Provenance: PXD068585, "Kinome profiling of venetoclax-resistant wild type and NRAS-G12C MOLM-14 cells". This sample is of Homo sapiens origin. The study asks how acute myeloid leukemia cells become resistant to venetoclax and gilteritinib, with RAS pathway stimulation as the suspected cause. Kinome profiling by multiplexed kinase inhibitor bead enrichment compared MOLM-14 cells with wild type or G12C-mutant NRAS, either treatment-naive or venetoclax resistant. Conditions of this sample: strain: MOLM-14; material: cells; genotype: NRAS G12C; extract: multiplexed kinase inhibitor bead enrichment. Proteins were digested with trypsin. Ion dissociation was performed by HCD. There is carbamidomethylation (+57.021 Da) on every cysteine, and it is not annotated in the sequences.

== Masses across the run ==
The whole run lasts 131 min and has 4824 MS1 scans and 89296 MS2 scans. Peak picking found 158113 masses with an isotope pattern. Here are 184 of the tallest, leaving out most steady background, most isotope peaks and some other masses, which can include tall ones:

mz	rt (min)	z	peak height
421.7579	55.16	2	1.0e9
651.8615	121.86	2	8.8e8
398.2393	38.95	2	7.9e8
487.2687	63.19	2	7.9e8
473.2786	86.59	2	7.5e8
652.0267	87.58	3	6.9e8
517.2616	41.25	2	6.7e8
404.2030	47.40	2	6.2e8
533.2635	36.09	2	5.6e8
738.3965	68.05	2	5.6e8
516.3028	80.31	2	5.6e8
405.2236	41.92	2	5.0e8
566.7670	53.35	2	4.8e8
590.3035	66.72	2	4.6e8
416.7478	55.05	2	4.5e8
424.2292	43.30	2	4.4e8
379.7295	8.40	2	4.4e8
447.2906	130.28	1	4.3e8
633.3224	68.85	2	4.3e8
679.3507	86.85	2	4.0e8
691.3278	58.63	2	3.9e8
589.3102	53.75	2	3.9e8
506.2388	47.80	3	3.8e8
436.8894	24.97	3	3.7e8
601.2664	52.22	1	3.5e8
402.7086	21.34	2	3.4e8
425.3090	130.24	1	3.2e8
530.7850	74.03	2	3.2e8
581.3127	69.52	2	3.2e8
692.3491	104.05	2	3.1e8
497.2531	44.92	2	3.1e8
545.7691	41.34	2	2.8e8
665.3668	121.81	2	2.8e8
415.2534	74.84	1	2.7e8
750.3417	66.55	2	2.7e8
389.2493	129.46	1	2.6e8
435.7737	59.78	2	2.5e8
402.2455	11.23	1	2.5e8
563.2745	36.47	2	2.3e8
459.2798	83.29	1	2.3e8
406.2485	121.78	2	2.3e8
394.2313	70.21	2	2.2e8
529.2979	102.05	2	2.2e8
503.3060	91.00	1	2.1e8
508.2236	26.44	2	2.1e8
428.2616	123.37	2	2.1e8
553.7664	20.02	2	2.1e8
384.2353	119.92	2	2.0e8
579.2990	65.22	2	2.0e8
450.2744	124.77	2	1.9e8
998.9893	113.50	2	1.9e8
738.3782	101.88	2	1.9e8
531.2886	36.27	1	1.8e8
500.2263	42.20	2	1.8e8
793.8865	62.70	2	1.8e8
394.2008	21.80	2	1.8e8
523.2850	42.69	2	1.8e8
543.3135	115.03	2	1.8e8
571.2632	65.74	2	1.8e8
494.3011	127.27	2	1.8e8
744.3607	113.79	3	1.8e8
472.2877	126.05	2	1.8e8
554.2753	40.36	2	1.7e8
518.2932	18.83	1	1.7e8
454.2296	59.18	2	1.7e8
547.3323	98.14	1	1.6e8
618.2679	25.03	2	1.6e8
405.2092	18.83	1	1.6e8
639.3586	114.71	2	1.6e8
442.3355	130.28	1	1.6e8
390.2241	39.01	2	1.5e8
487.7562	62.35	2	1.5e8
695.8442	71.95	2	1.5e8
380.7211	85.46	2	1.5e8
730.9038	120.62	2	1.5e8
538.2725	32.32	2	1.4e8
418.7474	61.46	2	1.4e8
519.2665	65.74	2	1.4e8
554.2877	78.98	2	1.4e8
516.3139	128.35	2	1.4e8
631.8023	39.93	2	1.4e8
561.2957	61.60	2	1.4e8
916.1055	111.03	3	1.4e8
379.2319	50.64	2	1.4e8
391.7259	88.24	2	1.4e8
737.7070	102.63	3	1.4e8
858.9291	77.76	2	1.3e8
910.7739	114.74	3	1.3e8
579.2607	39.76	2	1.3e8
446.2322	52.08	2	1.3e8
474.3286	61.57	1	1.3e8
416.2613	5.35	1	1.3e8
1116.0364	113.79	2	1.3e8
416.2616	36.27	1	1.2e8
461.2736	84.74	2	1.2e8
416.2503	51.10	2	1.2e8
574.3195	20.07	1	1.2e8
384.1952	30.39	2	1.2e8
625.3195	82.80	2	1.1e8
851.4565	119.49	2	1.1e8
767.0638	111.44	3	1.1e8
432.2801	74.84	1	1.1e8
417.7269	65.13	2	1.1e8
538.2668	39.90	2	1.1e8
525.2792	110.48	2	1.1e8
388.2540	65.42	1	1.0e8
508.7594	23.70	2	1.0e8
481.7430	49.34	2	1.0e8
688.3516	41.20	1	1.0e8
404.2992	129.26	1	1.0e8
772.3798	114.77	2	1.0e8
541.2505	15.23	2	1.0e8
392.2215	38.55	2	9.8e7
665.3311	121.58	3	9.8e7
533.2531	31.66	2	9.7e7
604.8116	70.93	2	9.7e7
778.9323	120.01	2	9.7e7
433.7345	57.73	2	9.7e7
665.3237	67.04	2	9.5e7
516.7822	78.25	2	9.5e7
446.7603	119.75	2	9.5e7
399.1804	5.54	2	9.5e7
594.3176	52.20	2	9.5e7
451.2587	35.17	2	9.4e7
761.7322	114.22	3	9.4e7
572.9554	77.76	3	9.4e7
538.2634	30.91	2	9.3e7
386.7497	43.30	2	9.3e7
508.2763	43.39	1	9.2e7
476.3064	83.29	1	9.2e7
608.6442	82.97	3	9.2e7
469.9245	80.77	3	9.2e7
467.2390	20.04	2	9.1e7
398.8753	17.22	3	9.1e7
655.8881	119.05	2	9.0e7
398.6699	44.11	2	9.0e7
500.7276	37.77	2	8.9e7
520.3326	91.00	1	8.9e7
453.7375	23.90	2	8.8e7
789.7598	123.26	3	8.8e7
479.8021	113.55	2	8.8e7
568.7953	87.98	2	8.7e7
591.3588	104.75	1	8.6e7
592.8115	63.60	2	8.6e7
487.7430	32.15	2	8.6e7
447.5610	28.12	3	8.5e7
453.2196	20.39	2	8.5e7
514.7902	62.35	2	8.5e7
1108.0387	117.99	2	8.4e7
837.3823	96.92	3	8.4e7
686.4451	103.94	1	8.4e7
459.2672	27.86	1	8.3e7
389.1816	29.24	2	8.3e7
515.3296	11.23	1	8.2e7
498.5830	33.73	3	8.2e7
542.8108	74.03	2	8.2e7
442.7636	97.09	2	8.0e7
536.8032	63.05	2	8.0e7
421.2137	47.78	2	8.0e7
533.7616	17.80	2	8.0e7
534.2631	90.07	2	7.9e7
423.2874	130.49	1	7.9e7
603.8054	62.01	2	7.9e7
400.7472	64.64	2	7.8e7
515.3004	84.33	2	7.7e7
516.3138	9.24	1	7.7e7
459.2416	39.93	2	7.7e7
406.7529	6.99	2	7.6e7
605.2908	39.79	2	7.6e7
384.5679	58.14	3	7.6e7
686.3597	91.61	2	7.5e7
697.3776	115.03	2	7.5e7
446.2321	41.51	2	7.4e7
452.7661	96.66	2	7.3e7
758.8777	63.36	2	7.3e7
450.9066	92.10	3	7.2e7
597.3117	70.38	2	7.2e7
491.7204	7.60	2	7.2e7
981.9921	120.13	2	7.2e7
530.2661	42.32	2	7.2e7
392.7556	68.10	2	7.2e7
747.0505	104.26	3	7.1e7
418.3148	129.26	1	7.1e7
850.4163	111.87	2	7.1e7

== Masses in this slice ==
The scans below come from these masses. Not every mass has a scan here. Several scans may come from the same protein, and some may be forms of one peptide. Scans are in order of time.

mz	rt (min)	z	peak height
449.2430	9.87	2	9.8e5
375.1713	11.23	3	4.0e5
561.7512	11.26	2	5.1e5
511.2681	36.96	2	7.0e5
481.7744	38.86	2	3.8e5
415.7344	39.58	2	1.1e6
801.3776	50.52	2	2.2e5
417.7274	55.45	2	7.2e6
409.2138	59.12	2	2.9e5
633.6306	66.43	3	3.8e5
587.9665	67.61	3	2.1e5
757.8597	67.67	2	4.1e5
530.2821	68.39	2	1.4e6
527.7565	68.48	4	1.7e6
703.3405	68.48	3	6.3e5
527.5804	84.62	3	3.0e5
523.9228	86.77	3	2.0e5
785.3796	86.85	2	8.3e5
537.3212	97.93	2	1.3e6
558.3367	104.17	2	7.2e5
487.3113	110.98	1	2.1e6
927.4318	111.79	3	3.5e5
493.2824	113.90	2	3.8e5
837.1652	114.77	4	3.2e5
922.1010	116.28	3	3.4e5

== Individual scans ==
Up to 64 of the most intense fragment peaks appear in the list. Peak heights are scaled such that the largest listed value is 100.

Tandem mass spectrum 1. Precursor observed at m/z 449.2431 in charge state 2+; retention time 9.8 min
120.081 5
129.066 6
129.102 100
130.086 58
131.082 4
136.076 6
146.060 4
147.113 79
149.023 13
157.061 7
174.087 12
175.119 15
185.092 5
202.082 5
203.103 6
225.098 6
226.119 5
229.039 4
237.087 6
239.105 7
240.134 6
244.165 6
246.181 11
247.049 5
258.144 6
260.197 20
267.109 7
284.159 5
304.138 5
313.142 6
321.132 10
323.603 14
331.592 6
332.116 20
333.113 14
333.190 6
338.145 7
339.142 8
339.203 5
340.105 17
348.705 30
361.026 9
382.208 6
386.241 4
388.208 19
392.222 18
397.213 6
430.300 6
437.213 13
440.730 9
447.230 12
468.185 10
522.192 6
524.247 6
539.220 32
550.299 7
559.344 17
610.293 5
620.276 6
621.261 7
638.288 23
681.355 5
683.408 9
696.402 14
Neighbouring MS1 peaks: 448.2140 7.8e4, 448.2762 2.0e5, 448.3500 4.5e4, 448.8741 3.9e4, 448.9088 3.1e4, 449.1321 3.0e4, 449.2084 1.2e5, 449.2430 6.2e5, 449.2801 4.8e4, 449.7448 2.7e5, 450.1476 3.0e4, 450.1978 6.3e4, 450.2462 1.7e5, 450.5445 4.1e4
Identified fragments: y1-H2O+ 129.102; y1+ 147.113; y1-NH3+ 130.086; b5+ 539.220; y6++ 348.705; b6+ 638.288; y2+ 260.197; y7++ 392.222; y5+ 559.344; y6+ 696.402; internal HEAV 437.213; a2+ 174.087; b3-H2O+ 321.132; b4+ 468.185; p-NH3++ 440.730; b3+ 339.142; internal HE 267.109; internal HEA 338.145; b6-NH3+ 621.261; b5-NH3+ 522.192; y4+ 430.300; internal SH 225.098; b6-H2O+ 620.276; a6+ 610.293; b2+ 202.082
First choice: NSHEAVLK
Confidence: 99%

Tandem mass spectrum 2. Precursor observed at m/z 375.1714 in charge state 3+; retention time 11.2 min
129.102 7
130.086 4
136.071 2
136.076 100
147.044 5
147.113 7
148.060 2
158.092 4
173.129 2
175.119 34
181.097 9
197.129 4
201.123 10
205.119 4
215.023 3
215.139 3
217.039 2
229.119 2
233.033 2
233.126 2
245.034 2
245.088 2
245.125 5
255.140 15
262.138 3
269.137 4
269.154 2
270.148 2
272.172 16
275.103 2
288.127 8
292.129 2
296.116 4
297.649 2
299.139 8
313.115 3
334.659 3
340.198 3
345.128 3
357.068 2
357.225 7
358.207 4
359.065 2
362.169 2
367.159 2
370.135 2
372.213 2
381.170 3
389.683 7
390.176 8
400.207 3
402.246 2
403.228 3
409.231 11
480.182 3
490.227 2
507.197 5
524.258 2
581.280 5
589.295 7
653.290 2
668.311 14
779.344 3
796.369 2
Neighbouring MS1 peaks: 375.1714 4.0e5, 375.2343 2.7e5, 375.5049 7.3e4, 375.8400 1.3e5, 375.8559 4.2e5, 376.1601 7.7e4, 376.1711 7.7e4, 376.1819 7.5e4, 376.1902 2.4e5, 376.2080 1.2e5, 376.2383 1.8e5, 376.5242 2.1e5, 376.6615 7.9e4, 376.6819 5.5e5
Identified fragments: immonium Y 136.076; y1+ 175.119; y2+ 272.172; y6+ 668.311; y3+ 409.231; a2+ 299.139; y7-NH3++ 390.176; y7-H2O++ 389.683; y5+ 581.280; y1-NH3+ 158.092; y3++ 205.119; y6++ 334.659; y7-NH3+ 779.344; internal YQ 292.129; y7+ 796.369; y4+ 524.258
First choice: YYQSGDHPR picked at isotope +1
Confidence: 99%

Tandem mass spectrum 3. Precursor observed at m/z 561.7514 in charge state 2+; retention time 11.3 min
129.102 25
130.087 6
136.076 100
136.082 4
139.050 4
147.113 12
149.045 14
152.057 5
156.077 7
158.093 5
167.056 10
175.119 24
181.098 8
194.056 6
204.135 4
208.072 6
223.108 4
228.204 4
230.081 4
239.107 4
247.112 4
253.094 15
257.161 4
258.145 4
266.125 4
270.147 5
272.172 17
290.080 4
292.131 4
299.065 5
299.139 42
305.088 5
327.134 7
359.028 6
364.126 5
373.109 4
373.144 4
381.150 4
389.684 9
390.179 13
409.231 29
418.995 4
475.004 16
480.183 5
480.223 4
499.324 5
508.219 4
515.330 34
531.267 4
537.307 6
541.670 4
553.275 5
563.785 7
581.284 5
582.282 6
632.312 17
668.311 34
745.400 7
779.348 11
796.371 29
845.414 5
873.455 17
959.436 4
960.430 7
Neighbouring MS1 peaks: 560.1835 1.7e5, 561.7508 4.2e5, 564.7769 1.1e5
Identified fragments: immonium Y 136.076; a2+ 299.139; y6+ 668.311; y3+ 409.231; y7+ 796.371; y1+ 175.119; y2+ 272.172; internal DH 253.094; y7-NH3++ 390.179; y7-NH3+ 779.348; y7-H2O++ 389.684; b2+ 327.134; y5+ 581.284; y1-NH3+ 158.093; y8+ 959.436; internal YQ 292.131; y8++ 480.223
First choice: YYQSGDHPR
Confidence: 99%

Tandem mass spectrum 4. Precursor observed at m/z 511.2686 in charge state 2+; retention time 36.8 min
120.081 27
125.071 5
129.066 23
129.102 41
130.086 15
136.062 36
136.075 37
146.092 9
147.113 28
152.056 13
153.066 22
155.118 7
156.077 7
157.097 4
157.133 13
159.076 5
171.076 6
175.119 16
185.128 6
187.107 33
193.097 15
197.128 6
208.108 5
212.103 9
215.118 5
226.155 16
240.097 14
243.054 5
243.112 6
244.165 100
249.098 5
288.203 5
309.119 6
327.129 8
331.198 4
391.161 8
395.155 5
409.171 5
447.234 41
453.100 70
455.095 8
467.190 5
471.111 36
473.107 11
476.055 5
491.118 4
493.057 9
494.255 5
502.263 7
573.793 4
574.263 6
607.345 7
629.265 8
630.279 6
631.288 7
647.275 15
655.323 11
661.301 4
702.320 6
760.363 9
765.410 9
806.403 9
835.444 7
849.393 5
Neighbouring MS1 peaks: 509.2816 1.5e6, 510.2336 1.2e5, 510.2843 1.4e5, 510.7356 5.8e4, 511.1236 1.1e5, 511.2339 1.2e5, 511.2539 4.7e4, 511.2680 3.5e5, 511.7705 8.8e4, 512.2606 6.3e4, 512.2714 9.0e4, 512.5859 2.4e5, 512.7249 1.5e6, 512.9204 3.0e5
Identified fragments: y2+ 244.165; y1-H2O+ 129.102; y8++ 447.234; immonium Y 136.075; y1+ 147.113; y2-H2O+ 226.155; b6-H2O+ 647.275; y1-NH3+ 130.086; b2-NH3+ 240.097; b7-H2O+ 760.363; y7+ 765.410; b3-NH3+ 327.129; p-H2O++ 502.263; y5+ 607.345; internal SASY 409.171
First choice: QQSASYIPK
Confidence: 99%

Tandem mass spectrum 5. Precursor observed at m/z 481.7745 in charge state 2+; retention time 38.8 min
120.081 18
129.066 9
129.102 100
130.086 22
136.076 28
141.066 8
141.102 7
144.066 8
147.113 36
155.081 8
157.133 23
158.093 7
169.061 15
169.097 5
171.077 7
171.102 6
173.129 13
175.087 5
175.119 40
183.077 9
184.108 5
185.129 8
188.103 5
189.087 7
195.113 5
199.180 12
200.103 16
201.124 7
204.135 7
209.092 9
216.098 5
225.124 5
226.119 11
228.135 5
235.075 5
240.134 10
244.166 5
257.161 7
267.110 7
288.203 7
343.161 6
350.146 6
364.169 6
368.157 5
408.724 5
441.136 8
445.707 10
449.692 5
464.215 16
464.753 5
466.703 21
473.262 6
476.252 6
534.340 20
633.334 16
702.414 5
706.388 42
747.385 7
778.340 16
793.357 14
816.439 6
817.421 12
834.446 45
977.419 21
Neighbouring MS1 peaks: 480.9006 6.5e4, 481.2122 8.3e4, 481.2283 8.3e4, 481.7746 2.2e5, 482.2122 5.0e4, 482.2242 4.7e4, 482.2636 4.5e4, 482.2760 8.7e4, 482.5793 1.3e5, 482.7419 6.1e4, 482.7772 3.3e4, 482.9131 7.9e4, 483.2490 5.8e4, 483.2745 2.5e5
Identified fragments: y7+ 834.446; y6+ 706.388; y1+ 175.119; y4+ 534.340; immonium F 120.081; y7-NH3+ 817.421; b2-NH3+ 240.134; y1-NH3+ 158.093; b2+ 257.161; y7-H2O+ 816.439; p-NH3++ 473.262; y7-H2O++ 408.724
First choice: KQGDFLVR
Confidence: 95%

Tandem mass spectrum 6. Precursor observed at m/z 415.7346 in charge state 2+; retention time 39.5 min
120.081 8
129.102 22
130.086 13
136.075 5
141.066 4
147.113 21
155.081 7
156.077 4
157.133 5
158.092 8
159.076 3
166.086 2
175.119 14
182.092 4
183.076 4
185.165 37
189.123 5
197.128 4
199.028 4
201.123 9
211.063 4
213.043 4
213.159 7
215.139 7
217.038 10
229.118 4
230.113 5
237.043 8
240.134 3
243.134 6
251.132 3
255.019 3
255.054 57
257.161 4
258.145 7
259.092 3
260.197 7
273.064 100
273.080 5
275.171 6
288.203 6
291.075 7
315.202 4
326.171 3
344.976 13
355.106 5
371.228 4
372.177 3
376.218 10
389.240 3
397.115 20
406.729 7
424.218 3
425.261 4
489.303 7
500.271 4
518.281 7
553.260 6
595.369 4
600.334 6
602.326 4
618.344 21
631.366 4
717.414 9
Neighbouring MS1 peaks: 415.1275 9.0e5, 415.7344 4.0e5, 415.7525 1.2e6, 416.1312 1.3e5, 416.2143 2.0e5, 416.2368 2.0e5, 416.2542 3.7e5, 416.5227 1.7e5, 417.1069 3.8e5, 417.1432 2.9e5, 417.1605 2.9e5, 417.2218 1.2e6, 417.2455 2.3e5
Identified fragments: y1-H2O+ 129.102; y1+ 147.113; y1-NH3+ 130.086; y2+ 260.197; p-H2O++ 406.729; y4+ 518.281; b5-H2O+ 553.260; y3-H2O+ 371.228; y5+ 631.366; b2-H2O+ 182.092; b2-NH3+ 183.076; y4-H2O+ 500.271; y4-NH3++ 251.132; y3+ 389.240; b4-H2O+ 424.218
First choice: QALEELK
Confidence: 50%
Competing matches: QALEEIK (50%)
Leucine and isoleucine cannot be told apart here.
Likely interfering peptide: LVELTQK/2 at m/z 415.75, with b2+ 213.159; y2+ 275.171; y3+ 376.218; y4+ 489.303; y5+ 618.344; y6+ 717.414

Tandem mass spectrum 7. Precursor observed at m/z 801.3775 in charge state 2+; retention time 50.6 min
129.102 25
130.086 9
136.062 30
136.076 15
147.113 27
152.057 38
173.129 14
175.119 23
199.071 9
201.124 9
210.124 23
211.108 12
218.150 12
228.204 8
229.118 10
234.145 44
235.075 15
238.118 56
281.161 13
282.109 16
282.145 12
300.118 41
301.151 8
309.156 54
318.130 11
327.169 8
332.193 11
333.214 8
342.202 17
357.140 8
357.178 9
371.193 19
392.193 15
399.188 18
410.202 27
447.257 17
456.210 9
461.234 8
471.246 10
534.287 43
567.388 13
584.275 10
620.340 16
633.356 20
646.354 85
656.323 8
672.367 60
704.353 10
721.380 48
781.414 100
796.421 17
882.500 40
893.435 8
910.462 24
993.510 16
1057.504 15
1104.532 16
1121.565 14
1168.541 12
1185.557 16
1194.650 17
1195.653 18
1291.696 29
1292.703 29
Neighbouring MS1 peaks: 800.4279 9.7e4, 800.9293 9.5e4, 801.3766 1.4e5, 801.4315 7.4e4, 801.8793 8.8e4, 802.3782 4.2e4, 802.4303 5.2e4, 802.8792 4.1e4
Identified fragments: y2+ 234.145; y5+ 534.287; b3-H2O+ 300.118; y1+ 147.113; y1-H2O+ 129.102; y8+ 910.462; y6+ 633.356; b4-H2O+ 399.188; y7+ 796.421; y4+ 447.257; y10+ 1185.557; immonium Y 136.076; y9+ 1057.504; y10-CH4SO+ 1121.565; y10-NH3+ 1168.541; b3+ 318.130; y10-H2O++ 584.275; b2-H2O+ 199.071; y1-NH3+ 130.086; y8-NH3+ 893.435; y3+ 333.214; internal VSN 301.151
First choice: ESTVQM[Oxidation]NYVSNVSK
Confidence: 99%

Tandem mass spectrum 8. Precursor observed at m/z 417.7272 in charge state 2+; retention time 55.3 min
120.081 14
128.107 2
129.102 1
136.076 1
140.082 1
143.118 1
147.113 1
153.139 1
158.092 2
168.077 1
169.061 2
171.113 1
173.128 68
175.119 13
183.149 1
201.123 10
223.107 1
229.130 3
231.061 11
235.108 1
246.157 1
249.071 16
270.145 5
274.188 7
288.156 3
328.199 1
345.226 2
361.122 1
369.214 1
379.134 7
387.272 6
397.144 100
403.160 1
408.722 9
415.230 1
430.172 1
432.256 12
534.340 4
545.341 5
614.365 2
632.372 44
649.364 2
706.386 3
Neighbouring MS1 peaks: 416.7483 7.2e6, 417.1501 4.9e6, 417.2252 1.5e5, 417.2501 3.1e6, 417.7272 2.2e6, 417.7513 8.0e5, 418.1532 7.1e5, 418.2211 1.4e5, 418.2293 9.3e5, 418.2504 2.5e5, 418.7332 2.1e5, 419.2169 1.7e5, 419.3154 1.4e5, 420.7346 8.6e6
Compared with scan 5, this peptide measures about 128.09 Da lighter. The peaks in common include that scan's y1+, y4+ and y6+.
Identified fragments: immonium F 120.081; y1+ 175.119; p-H2O++ 408.722; y2+ 274.188; y3+ 387.272; y4+ 534.340; y6+ 706.386; y5+ 649.364; a2+ 158.092; b2-NH3+ 169.061; b2-H2O+ 168.077; b4-H2O+ 430.172
First choice: QGDFLVR
Confidence: 99%

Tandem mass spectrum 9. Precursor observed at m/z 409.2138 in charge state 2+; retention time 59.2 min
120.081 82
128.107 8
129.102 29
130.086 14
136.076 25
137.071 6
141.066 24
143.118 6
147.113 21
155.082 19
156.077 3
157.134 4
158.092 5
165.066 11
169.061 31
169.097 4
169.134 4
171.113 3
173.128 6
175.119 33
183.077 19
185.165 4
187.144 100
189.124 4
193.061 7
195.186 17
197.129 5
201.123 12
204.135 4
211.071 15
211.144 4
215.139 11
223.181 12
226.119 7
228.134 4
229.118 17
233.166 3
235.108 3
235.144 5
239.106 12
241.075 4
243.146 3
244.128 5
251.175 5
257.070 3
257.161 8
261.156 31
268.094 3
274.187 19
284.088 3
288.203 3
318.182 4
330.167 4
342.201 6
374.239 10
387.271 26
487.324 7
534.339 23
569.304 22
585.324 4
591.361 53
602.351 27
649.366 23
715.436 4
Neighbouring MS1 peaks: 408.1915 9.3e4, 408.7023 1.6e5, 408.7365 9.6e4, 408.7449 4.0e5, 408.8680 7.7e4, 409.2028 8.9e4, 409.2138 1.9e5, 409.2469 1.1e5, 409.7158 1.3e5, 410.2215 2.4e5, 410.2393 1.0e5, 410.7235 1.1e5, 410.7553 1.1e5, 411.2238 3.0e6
Against scan 8, the neutral mass is about 17.03 Da lighter. The peaks in common include scan 8's y1+, y2+, y3+, y4+ and y5+.
Identified fragments: immonium F 120.081; y1+ 175.119; b2+ 169.061; y3+ 387.271; a2+ 141.066; y5+ 649.366; y4+ 534.339; y2+ 274.187; y2-NH3+ 257.161; y1-NH3+ 158.092; b3+ 284.088
First choice: [Gln->pyro-Glu]-QGDFLVR
Confidence: 99%
Likely interfering peptide: TLDLINK/2 at m/z 408.74, with y1+ 147.113; b2+ 215.139; y2+ 261.156; b3+ 330.167; y3+ 374.239; y4+ 487.324; y5+ 602.351; y6+ 715.436

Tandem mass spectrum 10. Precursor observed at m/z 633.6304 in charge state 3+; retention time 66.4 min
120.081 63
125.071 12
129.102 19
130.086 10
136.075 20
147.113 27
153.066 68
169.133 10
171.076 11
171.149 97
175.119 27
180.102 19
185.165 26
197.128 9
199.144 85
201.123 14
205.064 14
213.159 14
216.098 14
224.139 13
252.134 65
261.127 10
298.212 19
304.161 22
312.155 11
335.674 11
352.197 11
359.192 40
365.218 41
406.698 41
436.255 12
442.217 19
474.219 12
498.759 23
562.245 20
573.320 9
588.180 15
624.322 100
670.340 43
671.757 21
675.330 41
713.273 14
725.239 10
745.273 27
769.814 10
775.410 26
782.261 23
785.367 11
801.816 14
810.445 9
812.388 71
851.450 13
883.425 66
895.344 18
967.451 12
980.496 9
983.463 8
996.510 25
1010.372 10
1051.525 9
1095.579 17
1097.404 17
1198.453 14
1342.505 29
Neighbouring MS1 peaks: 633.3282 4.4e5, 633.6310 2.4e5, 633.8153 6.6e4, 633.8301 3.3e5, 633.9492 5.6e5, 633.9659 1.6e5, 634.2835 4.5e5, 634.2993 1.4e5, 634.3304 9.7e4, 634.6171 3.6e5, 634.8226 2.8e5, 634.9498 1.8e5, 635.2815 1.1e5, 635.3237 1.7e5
Identified fragments: immonium F 120.081; y6+ 670.340; y3+ 359.192; y1+ 147.113; y3++ 180.102; y1-H2O+ 129.102; y4+ 474.219; b9+ 967.451; y6++ 335.674; b3+ 352.197; y7+ 785.367; y1-NH3+ 130.086; b2-H2O+ 197.128
First choice: ITHPTDTSNFDPVDPDK
Confidence: 90%

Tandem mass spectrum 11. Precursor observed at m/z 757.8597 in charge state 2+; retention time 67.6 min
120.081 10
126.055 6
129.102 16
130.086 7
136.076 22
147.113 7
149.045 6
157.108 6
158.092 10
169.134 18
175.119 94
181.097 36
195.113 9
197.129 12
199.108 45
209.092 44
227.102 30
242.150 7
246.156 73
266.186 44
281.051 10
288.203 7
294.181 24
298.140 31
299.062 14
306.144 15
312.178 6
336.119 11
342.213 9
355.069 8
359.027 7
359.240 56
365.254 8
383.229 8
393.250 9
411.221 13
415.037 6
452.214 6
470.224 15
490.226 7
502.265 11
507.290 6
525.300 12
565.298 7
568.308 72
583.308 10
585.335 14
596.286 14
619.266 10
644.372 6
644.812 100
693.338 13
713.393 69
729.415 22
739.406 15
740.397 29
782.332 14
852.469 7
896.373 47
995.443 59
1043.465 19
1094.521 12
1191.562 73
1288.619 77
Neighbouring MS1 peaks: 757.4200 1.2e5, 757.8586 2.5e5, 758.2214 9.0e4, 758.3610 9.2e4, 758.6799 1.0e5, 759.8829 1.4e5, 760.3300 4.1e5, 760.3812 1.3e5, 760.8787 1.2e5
Identified fragments: y11++ 644.812; y1+ 175.119; y11+ 1288.619; y10+ 1191.562; y2+ 246.156; y8+ 995.443; y7+ 896.373; a2+ 199.108; b2-H2O+ 209.092; b2+ 227.102; internal PPV 294.181; immonium Y 136.076; internal PV-CO 169.134; b3-H2O+ 306.144; y10++ 596.286; y6+ 782.332; y12++ 693.338; internal PV 197.129; y9+ 1094.521; b5-H2O+ 502.265; y5+ 619.266; y1-NH3+ 158.092; internal PP 195.113; internal PPVV 393.250; y4+ 490.226; internal PPVVN 507.290; y1-H2O+ 157.108
First choice: EPPPVVNYEEDAR
Confidence: 99%

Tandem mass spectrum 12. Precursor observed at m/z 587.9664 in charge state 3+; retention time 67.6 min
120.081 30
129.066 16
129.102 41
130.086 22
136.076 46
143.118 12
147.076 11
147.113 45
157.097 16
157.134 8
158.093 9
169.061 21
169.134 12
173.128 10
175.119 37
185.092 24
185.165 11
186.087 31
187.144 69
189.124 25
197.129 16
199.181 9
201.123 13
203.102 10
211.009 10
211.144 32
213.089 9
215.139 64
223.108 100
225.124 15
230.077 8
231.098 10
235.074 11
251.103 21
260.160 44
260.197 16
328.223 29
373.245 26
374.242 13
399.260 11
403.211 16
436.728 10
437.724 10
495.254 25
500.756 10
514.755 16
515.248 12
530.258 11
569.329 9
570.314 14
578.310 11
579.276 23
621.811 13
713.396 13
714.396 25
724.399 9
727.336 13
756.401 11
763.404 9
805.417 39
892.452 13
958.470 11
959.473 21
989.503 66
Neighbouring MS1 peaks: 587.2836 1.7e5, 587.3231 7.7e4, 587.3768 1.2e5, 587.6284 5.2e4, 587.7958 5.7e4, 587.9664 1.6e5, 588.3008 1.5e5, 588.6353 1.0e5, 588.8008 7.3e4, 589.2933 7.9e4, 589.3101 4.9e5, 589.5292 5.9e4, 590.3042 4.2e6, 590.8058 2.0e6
Identified fragments: a2+ 223.108; immonium Y 136.076; y1+ 147.113; y1-H2O+ 129.102; y1-NH3+ 130.086; b2+ 251.103; y2+ 260.197; y10++ 621.811; y13++ 756.401; y13-CH4SO++ 724.399
First choice: SYIGVHQQIEAEM[Oxidation]IK
Confidence: 90%

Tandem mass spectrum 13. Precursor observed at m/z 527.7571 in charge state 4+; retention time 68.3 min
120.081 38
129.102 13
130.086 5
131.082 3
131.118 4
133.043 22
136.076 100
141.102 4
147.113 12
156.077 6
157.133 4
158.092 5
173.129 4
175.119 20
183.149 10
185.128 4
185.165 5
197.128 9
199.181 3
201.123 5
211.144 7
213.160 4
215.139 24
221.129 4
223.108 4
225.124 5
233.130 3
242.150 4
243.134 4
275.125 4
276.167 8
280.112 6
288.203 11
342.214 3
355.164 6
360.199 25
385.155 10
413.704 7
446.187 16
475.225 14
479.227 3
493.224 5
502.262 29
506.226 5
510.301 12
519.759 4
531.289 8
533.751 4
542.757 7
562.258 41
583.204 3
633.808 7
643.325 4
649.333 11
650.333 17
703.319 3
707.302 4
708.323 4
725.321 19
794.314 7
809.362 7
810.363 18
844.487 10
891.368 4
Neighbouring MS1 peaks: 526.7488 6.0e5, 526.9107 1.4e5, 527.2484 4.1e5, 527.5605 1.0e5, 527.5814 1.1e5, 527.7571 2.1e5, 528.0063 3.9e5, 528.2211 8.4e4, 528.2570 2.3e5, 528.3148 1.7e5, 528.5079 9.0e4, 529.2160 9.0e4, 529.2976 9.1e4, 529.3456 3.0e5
Identified fragments: immonium Y 136.076; y5+ 562.258; y3+ 360.199; y1+ 175.119; y6+ 725.321; y4+ 475.225; b10++ 542.757; b12-H2O++ 633.808; b9++ 493.224; y1-NH3+ 158.092; b10-H2O++ 533.751
First choice: ESHGKPGEYVLSVYSDGQR
Confidence: 90%

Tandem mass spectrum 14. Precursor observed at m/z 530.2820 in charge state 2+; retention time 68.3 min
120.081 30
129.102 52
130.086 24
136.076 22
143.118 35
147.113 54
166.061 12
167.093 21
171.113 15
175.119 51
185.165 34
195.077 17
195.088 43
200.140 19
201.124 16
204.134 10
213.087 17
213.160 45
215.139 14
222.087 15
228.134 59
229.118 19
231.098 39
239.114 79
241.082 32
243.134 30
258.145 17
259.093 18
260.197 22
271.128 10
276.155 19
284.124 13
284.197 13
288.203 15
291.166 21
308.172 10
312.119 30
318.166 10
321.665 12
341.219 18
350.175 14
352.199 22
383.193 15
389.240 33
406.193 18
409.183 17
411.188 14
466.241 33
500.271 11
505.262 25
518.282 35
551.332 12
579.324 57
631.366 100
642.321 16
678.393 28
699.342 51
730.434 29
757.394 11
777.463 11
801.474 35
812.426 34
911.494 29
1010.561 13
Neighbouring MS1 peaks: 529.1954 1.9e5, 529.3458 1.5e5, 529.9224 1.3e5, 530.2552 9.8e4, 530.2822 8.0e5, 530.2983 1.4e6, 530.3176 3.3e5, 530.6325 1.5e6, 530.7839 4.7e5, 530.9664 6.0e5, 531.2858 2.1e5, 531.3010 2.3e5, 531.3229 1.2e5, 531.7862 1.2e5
Identified fragments: y5+ 631.366; y1+ 147.113; y1-H2O+ 129.102; a2+ 231.098; y7+ 801.474; y4+ 518.282; y3+ 389.240; b2-H2O+ 241.082; b3-H2O+ 312.119; y6+ 730.434; y1-NH3+ 130.086; y2+ 276.155; b2+ 259.093; y2-H2O+ 258.145; b4-H2O+ 411.188; internal AVL 284.197; y4-H2O+ 500.271
First choice: EEAVLELEK
Confidence: 99%

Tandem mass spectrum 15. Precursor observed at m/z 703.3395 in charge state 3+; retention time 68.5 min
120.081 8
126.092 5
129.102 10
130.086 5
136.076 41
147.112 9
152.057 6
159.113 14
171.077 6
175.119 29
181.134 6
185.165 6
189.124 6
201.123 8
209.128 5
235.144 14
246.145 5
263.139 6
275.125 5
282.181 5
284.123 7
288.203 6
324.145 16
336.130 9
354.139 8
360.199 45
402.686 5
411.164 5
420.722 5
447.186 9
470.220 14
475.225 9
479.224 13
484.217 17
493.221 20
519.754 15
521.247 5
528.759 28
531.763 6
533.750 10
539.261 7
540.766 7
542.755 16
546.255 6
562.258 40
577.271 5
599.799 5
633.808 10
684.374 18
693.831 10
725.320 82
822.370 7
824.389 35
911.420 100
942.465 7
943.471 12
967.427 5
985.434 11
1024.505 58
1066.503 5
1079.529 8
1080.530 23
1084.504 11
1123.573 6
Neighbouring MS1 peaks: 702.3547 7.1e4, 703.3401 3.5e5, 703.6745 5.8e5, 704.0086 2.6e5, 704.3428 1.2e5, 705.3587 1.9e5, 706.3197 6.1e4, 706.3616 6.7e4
The same neutral mass as scan 13, at another charge and at about the same time. Recurring here: that scan's b9++, b10++, y1+, y3+, y4+, y5+ and y6+.
Identified fragments: y8+ 911.420; y6+ 725.320; y9+ 1024.505; y3+ 360.199; immonium Y 136.076; y5+ 562.258; y7+ 824.389; y1+ 175.119; b9++ 493.221; b9-H2O++ 484.217; b10++ 542.755; internal YV-CO 235.144; b9+ 985.434; b10+ 1084.504; b10-H2O++ 533.750; b12-H2O++ 633.808; y4+ 475.225; b3-H2O+ 336.130; internal PGEY 447.186; internal LS 201.123; b3+ 354.139; b8+ 822.370; internal PGE 284.123; b5+ 539.261; internal YV 263.139; y10+ 1123.573; internal PGEYV 546.255; b8-H2O++ 402.686; b5-H2O+ 521.247; b4+ 411.164; b10-H2O+ 1066.503; b9-H2O+ 967.427
First choice: ESHGKPGEYVLSVYSDGQR
Confidence: 99%

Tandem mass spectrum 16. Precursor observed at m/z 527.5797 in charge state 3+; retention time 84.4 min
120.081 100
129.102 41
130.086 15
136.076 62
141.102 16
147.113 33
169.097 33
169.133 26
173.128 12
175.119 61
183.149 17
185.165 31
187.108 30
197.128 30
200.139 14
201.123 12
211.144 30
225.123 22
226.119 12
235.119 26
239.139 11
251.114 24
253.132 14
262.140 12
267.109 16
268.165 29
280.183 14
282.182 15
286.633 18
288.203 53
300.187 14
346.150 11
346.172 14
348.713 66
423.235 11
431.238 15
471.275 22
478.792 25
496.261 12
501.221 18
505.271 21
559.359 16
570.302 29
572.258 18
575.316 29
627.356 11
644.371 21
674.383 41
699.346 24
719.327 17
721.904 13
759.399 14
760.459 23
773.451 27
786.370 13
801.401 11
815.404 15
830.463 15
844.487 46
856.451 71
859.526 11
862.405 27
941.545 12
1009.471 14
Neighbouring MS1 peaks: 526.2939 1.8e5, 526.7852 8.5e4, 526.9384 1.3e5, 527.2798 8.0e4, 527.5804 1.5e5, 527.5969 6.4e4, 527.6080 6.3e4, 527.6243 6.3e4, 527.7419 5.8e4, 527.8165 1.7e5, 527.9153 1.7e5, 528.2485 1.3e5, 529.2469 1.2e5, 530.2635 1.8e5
Identified fragments: immonium F 120.081; immonium Y 136.076; y1+ 175.119; y4+ 570.302; y6+ 862.405; b2+ 235.119; y5+ 699.346; b4++ 251.114; b5+ 572.258; b4+ 501.221; b5++ 286.633; b6+ 719.327; y7+ 1009.471; y3+ 423.235; b3-H2O+ 346.150
First choice: HPEHAFYEFTFR
Confidence: 99%

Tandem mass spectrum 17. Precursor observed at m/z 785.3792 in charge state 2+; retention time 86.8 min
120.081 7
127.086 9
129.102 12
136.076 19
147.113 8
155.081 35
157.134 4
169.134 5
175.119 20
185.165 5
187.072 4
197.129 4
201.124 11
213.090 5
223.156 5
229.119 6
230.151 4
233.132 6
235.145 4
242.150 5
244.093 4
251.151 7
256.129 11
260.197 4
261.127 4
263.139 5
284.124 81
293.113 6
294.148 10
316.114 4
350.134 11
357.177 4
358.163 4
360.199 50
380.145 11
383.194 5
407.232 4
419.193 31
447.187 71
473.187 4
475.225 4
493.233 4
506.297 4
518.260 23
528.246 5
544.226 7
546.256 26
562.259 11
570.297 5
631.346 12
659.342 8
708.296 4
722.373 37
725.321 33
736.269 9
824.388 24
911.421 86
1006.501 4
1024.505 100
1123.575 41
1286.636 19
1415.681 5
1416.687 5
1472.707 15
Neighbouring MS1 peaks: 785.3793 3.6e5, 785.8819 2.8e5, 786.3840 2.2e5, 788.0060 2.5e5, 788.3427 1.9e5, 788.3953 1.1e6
Against scan 15, the neutral mass is about 538.25 Da lighter. The peaks in common include that scan's y3+, y4+, y5+, y6+, y7+, y8+, y9+ and y10+. Moved by the same mass: that scan's b8+ to 284.124 (b3+ here), b9+ to 447.187 (b4+ here), b10+ to 546.256 (b5+ here).
Identified fragments: y9+ 1024.505; y8+ 911.421; b3+ 284.124; b4+ 447.187; y3+ 360.199; y10+ 1123.575; b2+ 155.081; y6+ 725.321; a4+ 419.193; b5+ 546.256; y7+ 824.388; a5+ 518.260; y1+ 175.119; immonium Y 136.076; y11+ 1286.636; y13+ 1472.707; a6+ 631.346; internal LS 201.124; a3+ 256.129; internal GEY 350.134; y5+ 562.259; a2+ 127.086; b6+ 659.342; internal EY 293.113; y12+ 13C 1416.687; y12+ 1415.681; internal YV 263.139; b5-H2O+ 528.246; y9-H2O+ 1006.501; y6-NH3+ 708.296; internal GE 187.072; y4+ 475.225; internal YV-CO 235.145
First choice: PGEYVLSVYSDGQR
Confidence: 99%

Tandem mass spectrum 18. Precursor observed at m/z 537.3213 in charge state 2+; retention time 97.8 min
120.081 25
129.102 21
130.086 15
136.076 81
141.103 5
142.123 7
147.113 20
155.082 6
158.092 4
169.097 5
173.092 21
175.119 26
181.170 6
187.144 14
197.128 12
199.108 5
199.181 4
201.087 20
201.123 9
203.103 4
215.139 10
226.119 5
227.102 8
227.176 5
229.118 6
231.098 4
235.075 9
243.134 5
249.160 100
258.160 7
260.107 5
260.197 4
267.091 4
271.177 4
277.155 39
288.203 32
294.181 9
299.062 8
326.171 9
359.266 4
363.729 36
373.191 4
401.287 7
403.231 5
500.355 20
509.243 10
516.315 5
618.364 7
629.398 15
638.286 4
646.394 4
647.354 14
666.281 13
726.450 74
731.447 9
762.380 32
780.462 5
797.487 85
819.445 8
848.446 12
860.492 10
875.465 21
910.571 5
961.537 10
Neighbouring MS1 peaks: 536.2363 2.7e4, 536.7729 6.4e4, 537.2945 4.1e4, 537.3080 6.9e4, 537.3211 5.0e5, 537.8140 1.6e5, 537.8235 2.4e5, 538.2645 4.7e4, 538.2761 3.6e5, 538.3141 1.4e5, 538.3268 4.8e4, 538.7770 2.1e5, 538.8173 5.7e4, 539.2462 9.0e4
Identified fragments: a2+ 249.160; y7+ 797.487; immonium Y 136.076; y6+ 726.450; b2+ 277.155; y6++ 363.729; y2+ 288.203; y1+ 175.119; y4+ 500.355; y5+ 629.398; internal EV-CO 201.123; internal PEV 326.171; internal PE 227.102; y3+ 401.287; internal EV 229.118; y8+ 910.571; internal PE-CO 199.108; y7-NH3+ 780.462; internal LL 227.176; internal AP 169.097; internal AP-CO 141.103; y2-NH3+ 271.177; internal LL-CO 199.181; y1-NH3+ 158.092
First choice: YIAPEVLLR
Confidence: 70%
Competing matches: YIAPEVILR (25%)
Leucine and isoleucine cannot be told apart here.

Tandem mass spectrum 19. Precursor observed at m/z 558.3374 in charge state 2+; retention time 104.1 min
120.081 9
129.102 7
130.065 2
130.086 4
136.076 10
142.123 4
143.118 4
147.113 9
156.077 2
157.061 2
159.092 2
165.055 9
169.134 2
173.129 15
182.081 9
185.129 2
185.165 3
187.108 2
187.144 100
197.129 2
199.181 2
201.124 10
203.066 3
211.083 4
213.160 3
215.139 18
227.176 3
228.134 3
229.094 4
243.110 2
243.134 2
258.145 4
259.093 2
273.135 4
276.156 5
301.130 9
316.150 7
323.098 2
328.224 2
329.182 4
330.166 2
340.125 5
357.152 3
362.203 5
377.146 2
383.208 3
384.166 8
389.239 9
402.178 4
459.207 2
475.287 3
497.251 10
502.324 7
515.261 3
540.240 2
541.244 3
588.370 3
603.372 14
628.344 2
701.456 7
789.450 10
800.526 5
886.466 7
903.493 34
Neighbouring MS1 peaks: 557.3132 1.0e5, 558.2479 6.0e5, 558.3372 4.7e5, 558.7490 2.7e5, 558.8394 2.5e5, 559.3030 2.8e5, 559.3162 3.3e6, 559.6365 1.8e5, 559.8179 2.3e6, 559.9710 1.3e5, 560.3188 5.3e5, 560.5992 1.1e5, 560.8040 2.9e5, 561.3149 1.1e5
Identified fragments: y1+ 147.113; y6+ 701.456; b3+ 316.150; y1-H2O+ 129.102; y7+ 800.526; y3+ 362.203; y2-NH3+ 258.145; y1-NH3+ 130.086; b2+ 203.066; y5+ 588.370; y4+ 475.287
First choice: SDIVLLLSQK
Confidence: 90%

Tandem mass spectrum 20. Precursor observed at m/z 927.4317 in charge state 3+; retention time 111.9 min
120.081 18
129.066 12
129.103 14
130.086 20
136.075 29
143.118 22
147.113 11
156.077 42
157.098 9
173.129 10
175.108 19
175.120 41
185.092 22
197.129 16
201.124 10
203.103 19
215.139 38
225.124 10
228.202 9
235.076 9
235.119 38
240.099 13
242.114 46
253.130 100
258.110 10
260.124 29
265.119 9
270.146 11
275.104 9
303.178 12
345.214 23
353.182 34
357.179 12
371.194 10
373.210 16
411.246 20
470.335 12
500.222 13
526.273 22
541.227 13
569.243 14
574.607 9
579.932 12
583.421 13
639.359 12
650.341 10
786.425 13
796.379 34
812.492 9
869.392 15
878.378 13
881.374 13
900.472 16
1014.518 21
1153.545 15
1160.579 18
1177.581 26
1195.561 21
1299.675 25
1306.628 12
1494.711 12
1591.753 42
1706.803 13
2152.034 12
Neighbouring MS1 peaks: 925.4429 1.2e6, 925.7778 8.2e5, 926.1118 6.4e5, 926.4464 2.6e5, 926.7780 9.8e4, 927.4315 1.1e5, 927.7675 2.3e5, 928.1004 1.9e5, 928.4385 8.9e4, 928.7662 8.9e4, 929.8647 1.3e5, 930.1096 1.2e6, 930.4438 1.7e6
Identified fragments: y13+ 1591.753; y1+ 175.120; a2+ 215.139; b3-H2O+ 353.182; y13++ 796.379; immonium Y 136.075; y9+ 1177.581; y4+ 526.273; y8+ 1014.518; y3+ 411.246; immonium F 120.081; y7+ 900.472; b4-H2O+ 500.222; y6+ 786.425; y14+ 1706.803; y5+ 639.359; internal VEQ 357.179; y10+ 1306.628; y12+ 1494.711; b3+ 371.194; b2-H2O+ 225.124
First choice: EIQM[Oxidation]SVEQIDPSTEYNNFIDVHR
Confidence: 99%

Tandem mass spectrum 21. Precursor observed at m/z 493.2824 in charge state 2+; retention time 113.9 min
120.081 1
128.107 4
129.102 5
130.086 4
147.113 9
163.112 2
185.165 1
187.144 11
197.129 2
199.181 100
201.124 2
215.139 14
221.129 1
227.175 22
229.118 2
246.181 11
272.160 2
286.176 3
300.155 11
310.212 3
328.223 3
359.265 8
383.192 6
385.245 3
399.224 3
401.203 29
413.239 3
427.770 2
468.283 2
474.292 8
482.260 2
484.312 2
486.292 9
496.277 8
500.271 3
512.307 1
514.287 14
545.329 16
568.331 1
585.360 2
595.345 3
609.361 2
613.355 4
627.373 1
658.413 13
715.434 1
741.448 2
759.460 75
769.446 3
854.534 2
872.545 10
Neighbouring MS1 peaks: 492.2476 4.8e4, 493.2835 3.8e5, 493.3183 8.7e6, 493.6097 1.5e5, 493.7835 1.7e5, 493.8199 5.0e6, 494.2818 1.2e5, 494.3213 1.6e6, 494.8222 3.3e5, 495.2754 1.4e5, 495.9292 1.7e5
Identified fragments: y1+ 147.113; y1-H2O+ 129.102; y1-NH3+ 130.086; y5-NH3+ 613.355; a1+ 128.107; y4-H2O+ 484.312
First choice: [Acetyl]-IEAQELLK
Confidence: 40%

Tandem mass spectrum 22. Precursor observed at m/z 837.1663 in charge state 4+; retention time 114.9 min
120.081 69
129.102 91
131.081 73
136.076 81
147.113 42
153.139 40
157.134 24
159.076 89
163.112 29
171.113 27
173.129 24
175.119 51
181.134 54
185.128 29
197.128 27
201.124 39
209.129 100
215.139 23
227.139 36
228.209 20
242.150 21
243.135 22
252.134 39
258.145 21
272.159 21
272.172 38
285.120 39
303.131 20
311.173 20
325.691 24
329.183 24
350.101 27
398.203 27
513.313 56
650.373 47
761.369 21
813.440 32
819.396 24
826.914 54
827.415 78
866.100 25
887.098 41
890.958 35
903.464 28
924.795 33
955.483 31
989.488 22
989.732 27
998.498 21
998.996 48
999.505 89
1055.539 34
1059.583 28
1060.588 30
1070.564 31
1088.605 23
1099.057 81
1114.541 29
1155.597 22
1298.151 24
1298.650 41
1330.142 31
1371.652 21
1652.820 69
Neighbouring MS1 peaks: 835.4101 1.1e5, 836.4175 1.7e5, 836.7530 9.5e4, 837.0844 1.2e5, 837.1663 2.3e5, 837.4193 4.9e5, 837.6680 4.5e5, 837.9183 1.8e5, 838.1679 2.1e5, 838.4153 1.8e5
Identified fragments: b2+ 159.076; y8+ 999.505; y19++ 1099.057; immonium Y 136.076; y14++ 13C 827.415; a2+ 131.081; y14+ 1652.820; y5+ 513.313; y14++ 826.914; y1+ 175.119; y17++ 998.996; y6+ 650.373; y23-CH4SO++ 13C 1298.650; y23+++ 887.098; internal LS 201.124; y2+ 272.172; y15++ 890.958; y18++ 1055.539; y24+++ 924.795; y7+ 813.440; y16++ 955.483; y23++ 1330.142; y9+ 1114.541; internal AL 185.128; internal LG 171.113; b5-H2O+ 398.203; internal SDM[Oxidation] 350.101; b4+ 329.183; internal LS-CO 173.129; y6++ 325.691; y23-CH4SO++ 1298.151; internal AL-CO 157.134; y20++ 1155.597; internal ALG 242.150; y11+ 1371.652; b3+ 272.159; internal EK 258.145; internal GSSA 303.131; b4-H2O+ 311.173
First choice: SALGSSALSDM[Oxidation]ISISEKPLAEQDWYHGAIPR
Confidence: 99%

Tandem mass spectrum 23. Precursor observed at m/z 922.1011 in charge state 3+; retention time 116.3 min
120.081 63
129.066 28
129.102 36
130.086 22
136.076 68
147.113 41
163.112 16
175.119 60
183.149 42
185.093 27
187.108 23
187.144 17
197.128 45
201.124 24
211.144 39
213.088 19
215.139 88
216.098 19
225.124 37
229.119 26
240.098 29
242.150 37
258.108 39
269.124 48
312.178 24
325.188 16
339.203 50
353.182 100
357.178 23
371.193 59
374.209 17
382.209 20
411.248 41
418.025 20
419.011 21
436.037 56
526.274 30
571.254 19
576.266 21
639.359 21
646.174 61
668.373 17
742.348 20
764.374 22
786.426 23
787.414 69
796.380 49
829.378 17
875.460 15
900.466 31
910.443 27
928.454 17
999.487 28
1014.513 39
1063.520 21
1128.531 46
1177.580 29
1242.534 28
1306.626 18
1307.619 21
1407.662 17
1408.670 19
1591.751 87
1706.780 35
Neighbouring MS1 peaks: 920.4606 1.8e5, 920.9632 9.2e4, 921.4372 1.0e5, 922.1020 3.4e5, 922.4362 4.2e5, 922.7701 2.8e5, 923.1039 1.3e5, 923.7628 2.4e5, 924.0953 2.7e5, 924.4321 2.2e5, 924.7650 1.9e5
Relative to scan 20, this peptide measures about 15.99 Da lighter. Recurring here: that scan's y6+, y7+, y8+, y9+, y10+, y13+, y13++ and y14+.
Identified fragments: b3-H2O+ 353.182; a2+ 215.139; y13+ 1591.751; immonium Y 136.076; immonium F 120.081; y1+ 175.119; b3+ 371.193; y13++ 796.380; y3+ 411.248; internal EQ 258.108; y8+ 1014.513; b2-H2O+ 225.124; internal IQ 242.150; y14+ 1706.780; y7+ 900.466; y4+ 526.274; y9+ 1177.580; internal EQ-H2O 240.098; y15++ 910.443; internal PS 185.093; internal VE 229.119; y2+ 312.178; internal VE-CO 201.124; y6+ 786.426; internal SV 187.108; internal VEQ 357.178; y5+ 639.359; y10+ 13C 1307.619; b5-H2O+ 571.254; y11+ 13C 1408.670; internal DP 213.088; y10+ 1306.626; y11+ 1407.662
First choice: EIQMSVEQIDPSTEYNNFIDVHR
Confidence: 99%

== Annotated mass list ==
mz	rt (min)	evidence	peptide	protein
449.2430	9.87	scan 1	NSHEAVLK	FER
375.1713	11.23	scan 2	YYQSGDHPR picked at isotope +1	LATS1
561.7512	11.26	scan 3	YYQSGDHPR	LATS1
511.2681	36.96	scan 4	QQSASYIPK	LATS1
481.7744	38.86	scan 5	KQGDFLVR	FER
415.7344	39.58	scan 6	QALEELK (I or L uncertain)	FER (or a close relative)
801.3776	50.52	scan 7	ESTVQM[Oxidation]NYVSNVSK	FER
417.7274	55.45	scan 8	QGDFLVR	FER
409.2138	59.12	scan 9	[Gln->pyro-Glu]-QGDFLVR	FER
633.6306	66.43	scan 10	ITHPTDTSNFDPVDPDK	LATS1
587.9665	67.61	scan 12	SYIGVHQQIEAEM[Oxidation]IK	FER
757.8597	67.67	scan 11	EPPPVVNYEEDAR	FER
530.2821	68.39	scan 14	EEAVLELEK	FER
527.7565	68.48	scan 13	ESHGKPGEYVLSVYSDGQR	FER
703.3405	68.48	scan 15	ESHGKPGEYVLSVYSDGQR	FER
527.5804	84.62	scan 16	HPEHAFYEFTFR	LATS1 (or a close relative)
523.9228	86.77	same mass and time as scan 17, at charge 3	PGEYVLSVYSDGQR	FER
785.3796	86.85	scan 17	PGEYVLSVYSDGQR	FER
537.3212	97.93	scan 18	YIAPEVLLR (I or L uncertain)	LATS1 (or a close relative)
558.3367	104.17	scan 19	SDIVLLLSQK	FER
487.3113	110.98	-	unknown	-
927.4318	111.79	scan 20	EIQM[Oxidation]SVEQIDPSTEYNNFIDVHR	FER
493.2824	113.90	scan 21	[Acetyl]-IEAQELLK (only a guess)	FER, if the peptide is right
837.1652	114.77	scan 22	SALGSSALSDM[Oxidation]ISISEKPLAEQDWYHGAIPR	FER
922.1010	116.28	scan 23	EIQMSVEQIDPSTEYNNFIDVHR	FER

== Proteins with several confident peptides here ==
- Scans 1, 5, 6, 7, 8, 9, 11, 12, 13, 14, 15, 17, 19, 20, 22 and 23: 13 peptides of Tyrosine-protein kinase Fer (FER, P16591). These scans cover residues 9-16, 56-69, 113-127, 246-268, 327-335, 348-364, 395-407, 437-467 and 476-502 of its 822 residues. 1 of the peptides could also come from a close relative. Scan 21 may belong here too.
- Scans 2, 3, 4, 10, 16 and 18: 5 peptides of Serine/threonine-protein kinase LATS1 (LATS1, O95835). These scans cover residues 861-869, 916-924, 1021-1046 and 1070-1081 of its 1130 residues. 2 of the peptides could also come from a close relative.